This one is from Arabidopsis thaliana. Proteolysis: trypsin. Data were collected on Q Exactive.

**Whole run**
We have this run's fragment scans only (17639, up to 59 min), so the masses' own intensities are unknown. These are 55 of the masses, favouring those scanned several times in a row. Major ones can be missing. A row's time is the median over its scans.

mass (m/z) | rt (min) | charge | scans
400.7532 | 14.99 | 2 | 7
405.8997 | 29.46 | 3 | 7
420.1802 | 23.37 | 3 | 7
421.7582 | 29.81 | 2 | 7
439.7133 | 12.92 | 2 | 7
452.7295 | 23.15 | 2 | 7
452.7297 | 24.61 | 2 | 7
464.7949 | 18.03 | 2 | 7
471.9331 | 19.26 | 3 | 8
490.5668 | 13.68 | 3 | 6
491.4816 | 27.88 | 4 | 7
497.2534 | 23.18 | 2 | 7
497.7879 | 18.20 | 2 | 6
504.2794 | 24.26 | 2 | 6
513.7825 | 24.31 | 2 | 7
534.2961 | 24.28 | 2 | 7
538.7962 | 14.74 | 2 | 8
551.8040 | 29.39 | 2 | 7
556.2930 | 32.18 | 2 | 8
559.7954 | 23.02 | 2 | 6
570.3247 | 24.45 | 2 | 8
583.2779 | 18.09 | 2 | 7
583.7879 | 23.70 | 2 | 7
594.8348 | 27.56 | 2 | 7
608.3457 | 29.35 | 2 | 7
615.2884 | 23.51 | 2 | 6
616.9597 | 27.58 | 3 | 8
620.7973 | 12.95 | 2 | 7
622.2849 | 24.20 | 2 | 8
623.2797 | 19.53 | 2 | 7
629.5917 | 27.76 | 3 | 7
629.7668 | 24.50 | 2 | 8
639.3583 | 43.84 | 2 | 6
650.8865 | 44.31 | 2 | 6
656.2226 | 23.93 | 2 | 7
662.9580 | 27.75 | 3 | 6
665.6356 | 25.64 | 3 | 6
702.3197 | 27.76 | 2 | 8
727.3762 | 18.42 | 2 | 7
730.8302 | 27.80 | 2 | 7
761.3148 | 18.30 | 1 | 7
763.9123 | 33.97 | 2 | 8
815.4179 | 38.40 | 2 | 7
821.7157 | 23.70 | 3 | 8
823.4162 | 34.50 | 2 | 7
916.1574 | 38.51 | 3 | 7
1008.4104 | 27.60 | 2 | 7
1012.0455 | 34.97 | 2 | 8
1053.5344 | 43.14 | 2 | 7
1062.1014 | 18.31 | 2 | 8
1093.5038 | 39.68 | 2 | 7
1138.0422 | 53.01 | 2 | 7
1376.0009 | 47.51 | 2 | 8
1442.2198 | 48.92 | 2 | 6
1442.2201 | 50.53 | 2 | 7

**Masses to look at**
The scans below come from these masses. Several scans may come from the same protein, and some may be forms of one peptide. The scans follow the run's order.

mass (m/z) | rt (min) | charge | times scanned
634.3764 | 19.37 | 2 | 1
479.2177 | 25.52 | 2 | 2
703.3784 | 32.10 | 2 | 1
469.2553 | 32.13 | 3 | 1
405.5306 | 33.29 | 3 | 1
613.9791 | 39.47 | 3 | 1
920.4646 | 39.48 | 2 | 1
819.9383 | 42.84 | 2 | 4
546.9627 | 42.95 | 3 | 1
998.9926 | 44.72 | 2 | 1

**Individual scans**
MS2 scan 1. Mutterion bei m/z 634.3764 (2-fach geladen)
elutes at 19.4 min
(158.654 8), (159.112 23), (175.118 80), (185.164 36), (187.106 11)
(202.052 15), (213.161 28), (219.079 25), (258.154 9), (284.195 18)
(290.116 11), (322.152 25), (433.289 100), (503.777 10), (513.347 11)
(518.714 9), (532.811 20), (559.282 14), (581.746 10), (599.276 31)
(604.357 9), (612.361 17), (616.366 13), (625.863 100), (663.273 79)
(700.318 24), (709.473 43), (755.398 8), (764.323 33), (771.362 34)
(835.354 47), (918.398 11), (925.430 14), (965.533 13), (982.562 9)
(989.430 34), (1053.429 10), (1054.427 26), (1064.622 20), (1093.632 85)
Assigned peaks: 175.118 -> y1 | 513.347 -> y4 | 709.473 -> y6 | 433.289 -> y7++ | 187.106 -> b2 | 559.282 -> b5 | 755.398 -> b7 | 965.533 -> b9 | 1093.632 -> b10 | 1064.622 -> y9-NH3 | 532.811 -> y9-NH3++ | 159.112 -> a2 | 625.863 -> parent-NH3++
Best candidate: SVTDRPVPIKR
Certainty: 0.99

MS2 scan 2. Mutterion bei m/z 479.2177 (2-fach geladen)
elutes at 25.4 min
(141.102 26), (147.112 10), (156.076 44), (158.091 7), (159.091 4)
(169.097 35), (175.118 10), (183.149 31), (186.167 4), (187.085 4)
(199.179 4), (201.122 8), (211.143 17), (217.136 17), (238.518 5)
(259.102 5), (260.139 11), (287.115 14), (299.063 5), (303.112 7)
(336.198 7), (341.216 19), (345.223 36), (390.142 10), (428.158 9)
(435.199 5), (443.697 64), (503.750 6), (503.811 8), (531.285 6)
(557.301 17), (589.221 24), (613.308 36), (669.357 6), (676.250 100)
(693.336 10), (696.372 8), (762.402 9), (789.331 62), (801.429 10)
Assigned peaks: 156.076 -> y1 | 287.115 -> y2 | 589.221 -> y5 | 676.250 -> y6 | 789.331 -> y7 | 443.697 -> y8++ | 169.097 -> b2 | 141.102 -> a2 | 183.149 -> internal PL-CO | 201.122 -> internal LS | 211.143 -> internal PL | 259.102 -> internal SGN | 303.112 -> internal GNM | 390.142 -> internal SGNM
Best candidate: APLSGNMMH
Certainty: 0.99

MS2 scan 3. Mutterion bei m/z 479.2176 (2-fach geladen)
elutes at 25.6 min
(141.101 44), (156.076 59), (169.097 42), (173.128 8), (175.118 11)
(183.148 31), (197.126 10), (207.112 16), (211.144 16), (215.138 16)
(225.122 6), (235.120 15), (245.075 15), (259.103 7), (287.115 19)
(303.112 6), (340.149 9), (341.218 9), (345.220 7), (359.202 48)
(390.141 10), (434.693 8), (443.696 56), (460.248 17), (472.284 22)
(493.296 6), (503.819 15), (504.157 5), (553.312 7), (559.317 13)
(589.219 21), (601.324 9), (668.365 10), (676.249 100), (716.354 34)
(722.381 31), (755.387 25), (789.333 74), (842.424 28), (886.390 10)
The same precursor as scan 2 and at about the same time. Recurring here: that scan's b2, y1, y2, y5, y6, y7 and y8++.
Assigned peaks: 156.076 -> y1 | 287.115 -> y2 | 589.219 -> y5 | 676.249 -> y6 | 789.333 -> y7 | 886.390 -> y8 | 443.696 -> y8++ | 169.097 -> b2 | 434.693 -> y8-H2O++ | 141.101 -> a2 | 183.148 -> internal PL-CO | 211.144 -> internal PL | 259.103 -> internal SGN | 303.112 -> internal GNM | 390.141 -> internal SGNM
Best candidate: APLSGNMMH
Certainty: 0.99

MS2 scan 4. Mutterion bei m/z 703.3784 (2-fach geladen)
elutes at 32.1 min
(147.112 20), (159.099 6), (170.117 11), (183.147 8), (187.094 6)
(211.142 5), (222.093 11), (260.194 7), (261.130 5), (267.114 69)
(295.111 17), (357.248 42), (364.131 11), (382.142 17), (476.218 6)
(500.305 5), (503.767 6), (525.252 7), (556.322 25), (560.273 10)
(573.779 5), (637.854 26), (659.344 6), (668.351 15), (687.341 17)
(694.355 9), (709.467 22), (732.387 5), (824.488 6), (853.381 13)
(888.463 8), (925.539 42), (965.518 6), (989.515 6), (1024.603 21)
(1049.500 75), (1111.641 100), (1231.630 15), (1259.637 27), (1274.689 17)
Assigned peaks: 147.112 -> y1 | 260.194 -> y2 | 357.248 -> y3 | 709.467 -> y6 | 824.488 -> y7 | 925.539 -> y8 | 1024.603 -> y9 | 1111.641 -> y10 | 556.322 -> y10++ | 1274.689 -> y11 | 637.854 -> y11++ | 295.111 -> b2 | 382.142 -> b3 | 853.381 -> b7 | 1049.500 -> b9 | 525.252 -> b9++ | 573.779 -> b10++ | 1259.637 -> b11 | 364.131 -> b3-H2O | 267.114 -> a2 | 183.147 -> internal PI-CO | 211.142 -> internal PI
Best candidate: MYSVTDRPVPIK
Certainty: 0.99

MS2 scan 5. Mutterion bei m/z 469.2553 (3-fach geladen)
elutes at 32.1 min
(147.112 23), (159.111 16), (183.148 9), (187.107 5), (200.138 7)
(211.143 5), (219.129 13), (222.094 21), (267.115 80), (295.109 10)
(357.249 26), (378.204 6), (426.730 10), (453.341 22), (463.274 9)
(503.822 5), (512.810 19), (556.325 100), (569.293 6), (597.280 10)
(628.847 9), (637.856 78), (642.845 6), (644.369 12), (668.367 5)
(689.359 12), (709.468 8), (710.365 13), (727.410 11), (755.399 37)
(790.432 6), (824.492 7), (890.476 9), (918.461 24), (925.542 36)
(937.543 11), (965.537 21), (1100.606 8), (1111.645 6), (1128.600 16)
The same neutral mass as scan 4, at another charge and at about the same time. Recurring here: that scan's y1, y3, y6, y7, y8, y10, y10++ and y11++.
Assigned peaks: 147.112 -> y1 | 357.249 -> y3 | 709.468 -> y6 | 824.492 -> y7 | 925.542 -> y8 | 463.274 -> y8++ | 512.810 -> y9++ | 1111.645 -> y10 | 556.325 -> y10++ | 637.856 -> y11++ | 295.109 -> b2 | 628.847 -> y11-H2O++ | 267.115 -> a2 | 159.111 -> internal SV-CO | 183.148 -> internal PI-CO | 187.107 -> internal SV | 211.143 -> internal PI
Best candidate: MYSVTDRPVPIK
Certainty: 0.99

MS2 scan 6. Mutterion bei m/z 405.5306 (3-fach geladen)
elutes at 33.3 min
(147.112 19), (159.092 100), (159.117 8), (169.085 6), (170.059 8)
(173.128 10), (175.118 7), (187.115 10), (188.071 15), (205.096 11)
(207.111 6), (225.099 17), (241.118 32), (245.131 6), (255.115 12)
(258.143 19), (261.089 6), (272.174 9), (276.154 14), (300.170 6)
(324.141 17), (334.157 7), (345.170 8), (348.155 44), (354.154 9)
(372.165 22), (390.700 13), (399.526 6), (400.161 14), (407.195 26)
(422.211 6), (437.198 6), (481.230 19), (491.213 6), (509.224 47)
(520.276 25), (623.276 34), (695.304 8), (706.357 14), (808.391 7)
Assigned peaks: 147.112 -> y1 | 276.154 -> y2 | 407.195 -> y3 | 520.276 -> y4 | 706.357 -> y5 | 422.211 -> y6++ | 225.099 -> b2 | 372.165 -> b3 | 509.224 -> b4 | 255.115 -> b4++ | 695.304 -> b5 | 348.155 -> b5++ | 808.391 -> b6 | 258.143 -> y2-H2O | 345.170 -> y5-NH3++ | 354.154 -> b3-H2O | 491.213 -> b4-H2O | 481.230 -> a4 | 399.526 -> parent-H2O+++ | 245.131 -> internal LM | 261.089 -> internal ME | 272.174 -> internal WL-CO | 300.170 -> internal WL | 159.092 -> imm W
Best candidate: HSFHWLMEK
Certainty: 0.99

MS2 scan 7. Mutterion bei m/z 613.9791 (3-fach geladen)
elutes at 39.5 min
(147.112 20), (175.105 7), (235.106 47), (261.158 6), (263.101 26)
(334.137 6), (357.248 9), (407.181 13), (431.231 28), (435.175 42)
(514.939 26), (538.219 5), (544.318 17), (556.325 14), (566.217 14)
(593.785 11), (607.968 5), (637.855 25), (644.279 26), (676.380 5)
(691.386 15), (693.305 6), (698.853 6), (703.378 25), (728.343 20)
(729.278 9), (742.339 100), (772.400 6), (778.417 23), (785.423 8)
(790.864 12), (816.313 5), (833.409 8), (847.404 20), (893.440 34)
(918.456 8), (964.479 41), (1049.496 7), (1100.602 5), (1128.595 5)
Against scan 5, this peptide measures about 434.17 Da heavier. Recurring here: scan 5's y1, y3, y10++ and y11++. Shifted by that mass: that scan's b2 to 729.278 (b5 here).
Assigned peaks: 147.112 -> y1 | 357.248 -> y3 | 556.325 -> y10++ | 637.855 -> y11++ | 703.378 -> y12++ | 514.939 -> y13+++ | 435.175 -> b3 | 566.217 -> b4 | 729.278 -> b5 | 816.313 -> b6 | 644.279 -> b10++ | 742.339 -> b12++ | 790.864 -> b13++ | 847.404 -> b14++ | 407.181 -> a3 | 538.219 -> a4 | 607.968 -> parent-H2O+++
Best candidate: (pyro)-QWHMYSVTDRPVPIK
Certainty: 0.99
Another precursor seems to contribute: DFADSFLGAQR, charge 2, m/z 613.79; its peaks: 263.101 -> b2 | 334.137 -> b3 | 431.231 -> y4 | 544.318 -> y5 | 691.386 -> y6 | 778.417 -> y7 | 893.440 -> y8 | 964.479 -> y9

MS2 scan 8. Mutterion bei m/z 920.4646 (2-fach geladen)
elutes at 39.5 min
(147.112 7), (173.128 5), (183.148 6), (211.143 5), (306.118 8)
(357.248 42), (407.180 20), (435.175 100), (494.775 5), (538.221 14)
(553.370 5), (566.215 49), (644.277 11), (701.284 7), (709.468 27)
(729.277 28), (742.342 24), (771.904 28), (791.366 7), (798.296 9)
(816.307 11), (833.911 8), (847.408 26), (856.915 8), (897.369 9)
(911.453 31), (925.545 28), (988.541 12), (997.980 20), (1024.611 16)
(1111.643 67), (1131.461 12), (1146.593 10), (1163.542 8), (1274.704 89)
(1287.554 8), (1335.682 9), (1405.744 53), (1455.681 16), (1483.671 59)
The same neutral mass as scan 7, in a different charge state and at about the same time. The peaks in common include that scan's b4, b5, b6, b10++, b12++, b14++, y1 and y3.
Assigned peaks: 147.112 -> y1 | 357.248 -> y3 | 553.370 -> y5 | 709.468 -> y6 | 925.545 -> y8 | 1024.611 -> y9 | 1111.643 -> y10 | 1274.704 -> y11 | 1405.744 -> y12 | 771.904 -> y13++ | 435.175 -> b3 | 566.215 -> b4 | 729.277 -> b5 | 816.307 -> b6 | 1131.461 -> b9 | 1287.554 -> b10 | 644.277 -> b10++ | 1483.671 -> b12 | 742.342 -> b12++ | 847.408 -> b14++ | 798.296 -> b6-H2O | 897.369 -> b7-H2O | 407.180 -> a3 | 538.221 -> a4 | 701.284 -> a5 | 1455.681 -> a12 | 911.453 -> parent-H2O++ | 183.148 -> internal PI-CO | 211.143 -> internal PI
Best candidate: (pyro)-QWHMYSVTDRPVPIK
Certainty: 0.99

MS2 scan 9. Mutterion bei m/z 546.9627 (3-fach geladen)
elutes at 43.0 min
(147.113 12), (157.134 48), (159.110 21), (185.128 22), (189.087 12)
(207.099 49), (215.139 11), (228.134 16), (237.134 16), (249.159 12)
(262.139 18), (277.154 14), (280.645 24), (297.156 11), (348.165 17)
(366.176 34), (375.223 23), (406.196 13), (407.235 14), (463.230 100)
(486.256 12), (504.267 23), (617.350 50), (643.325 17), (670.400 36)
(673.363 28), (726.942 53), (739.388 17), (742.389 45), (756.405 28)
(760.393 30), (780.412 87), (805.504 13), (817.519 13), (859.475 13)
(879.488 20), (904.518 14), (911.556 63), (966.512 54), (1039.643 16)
Assigned peaks: 147.113 -> y1 | 262.139 -> y2 | 375.223 -> y3 | 504.267 -> y4 | 617.350 -> y5 | 780.412 -> y6 | 879.488 -> y7 | 966.512 -> y8 | 237.134 -> b2 | 366.176 -> b3 | 463.230 -> b4 | 280.645 -> b5++ | 673.363 -> b6 | 760.393 -> b7 | 859.475 -> b8 | 486.256 -> y4-H2O | 348.165 -> b3-H2O | 742.389 -> b7-H2O | 249.159 -> internal YL-CO | 277.154 -> internal YL | 406.196 -> internal YLE
Best candidate: HVEPPLSVYLELDK
Certainty: 0.99

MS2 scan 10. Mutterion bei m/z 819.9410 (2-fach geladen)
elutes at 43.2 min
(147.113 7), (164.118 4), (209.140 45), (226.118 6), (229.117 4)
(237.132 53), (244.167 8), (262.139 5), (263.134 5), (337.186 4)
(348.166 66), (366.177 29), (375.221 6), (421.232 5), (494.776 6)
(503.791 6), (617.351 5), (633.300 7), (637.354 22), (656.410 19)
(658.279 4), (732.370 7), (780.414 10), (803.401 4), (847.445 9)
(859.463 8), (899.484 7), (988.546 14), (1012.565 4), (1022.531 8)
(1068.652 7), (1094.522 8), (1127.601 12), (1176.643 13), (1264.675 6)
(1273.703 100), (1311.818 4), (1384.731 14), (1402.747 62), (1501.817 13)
The same neutral mass as scan 9, in a different charge state and at about the same time. Shared peaks include scan 9's b2, b3, b8, y1, y2, y3, y5 and y6.
Assigned peaks: 147.113 -> y1 | 262.139 -> y2 | 375.221 -> y3 | 617.351 -> y5 | 780.414 -> y6 | 1176.643 -> y10 | 1273.703 -> y11 | 637.354 -> y11++ | 1402.747 -> y12 | 1501.817 -> y13 | 237.132 -> b2 | 366.177 -> b3 | 859.463 -> b8 | 1022.531 -> b9 | 1384.731 -> y12-H2O | 348.166 -> b3-H2O | 421.232 -> b8-H2O++ | 209.140 -> a2 | 229.117 -> internal VE
Best candidate: HVEPPLSVYLELDK
Certainty: 0.99

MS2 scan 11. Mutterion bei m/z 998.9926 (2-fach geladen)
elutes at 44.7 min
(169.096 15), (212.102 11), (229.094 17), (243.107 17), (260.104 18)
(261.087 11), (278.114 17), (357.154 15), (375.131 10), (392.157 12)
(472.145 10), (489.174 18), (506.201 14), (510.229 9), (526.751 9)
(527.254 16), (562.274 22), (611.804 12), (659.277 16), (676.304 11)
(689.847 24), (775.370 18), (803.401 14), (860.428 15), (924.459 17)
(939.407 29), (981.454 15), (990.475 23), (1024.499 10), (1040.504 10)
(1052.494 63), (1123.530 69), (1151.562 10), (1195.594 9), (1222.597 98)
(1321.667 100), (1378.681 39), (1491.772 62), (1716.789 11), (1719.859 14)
Assigned peaks: 278.114 -> y2 | 392.157 -> y3 | 506.201 -> y4 | 676.304 -> y6 | 775.370 -> y7 | 169.096 -> b2 | 939.407 -> b9 | 1052.494 -> b10 | 526.751 -> b10++ | 1123.530 -> b11 | 562.274 -> b11++ | 1222.597 -> b12 | 611.804 -> b12++ | 1321.667 -> b13 | 1378.681 -> b14 | 689.847 -> b14++ | 1491.772 -> b15 | 1719.859 -> b17 | 860.428 -> b17++ | 924.459 -> b18++ | 260.104 -> y2-H2O | 261.087 -> y2-NH3 | 375.131 -> y3-NH3 | 489.174 -> y4-NH3 | 659.277 -> y6-NH3 | 1024.499 -> a10 | 990.475 -> parent-NH3++ | 243.107 -> internal NQ
Best candidate: APLSGNMMHIAVVGINNQM
Certainty: 0.99

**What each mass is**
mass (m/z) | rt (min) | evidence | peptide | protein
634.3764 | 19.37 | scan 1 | SVTDRPVPIKR | ACC2
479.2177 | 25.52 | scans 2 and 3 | APLSGNMMH | ACC2 (or a close relative)
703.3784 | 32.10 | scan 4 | MYSVTDRPVPIK | ACC2
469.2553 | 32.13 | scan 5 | MYSVTDRPVPIK | ACC2
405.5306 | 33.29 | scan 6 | HSFHWLMEK | ACC2
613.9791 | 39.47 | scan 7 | (pyro)-QWHMYSVTDRPVPIK | ACC2
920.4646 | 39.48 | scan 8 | (pyro)-QWHMYSVTDRPVPIK | ACC2
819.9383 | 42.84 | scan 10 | HVEPPLSVYLELDK | ACC2
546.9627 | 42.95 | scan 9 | HVEPPLSVYLELDK | ACC2
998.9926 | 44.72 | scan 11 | APLSGNMMHIAVVGINNQM | ACC2

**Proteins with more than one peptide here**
- Scans 1, 2, 3, 4, 5, 6, 7, 8, 9, 10 and 11: 7 peptides of Acetyl-CoA carboxylase 2 (ACC2, F4I1L3). These scans cover residues 1269-1287, 1342-1350, 1361-1374 and 1390-1405 of its 2355 residues. 1 of the peptides could also come from a close relative.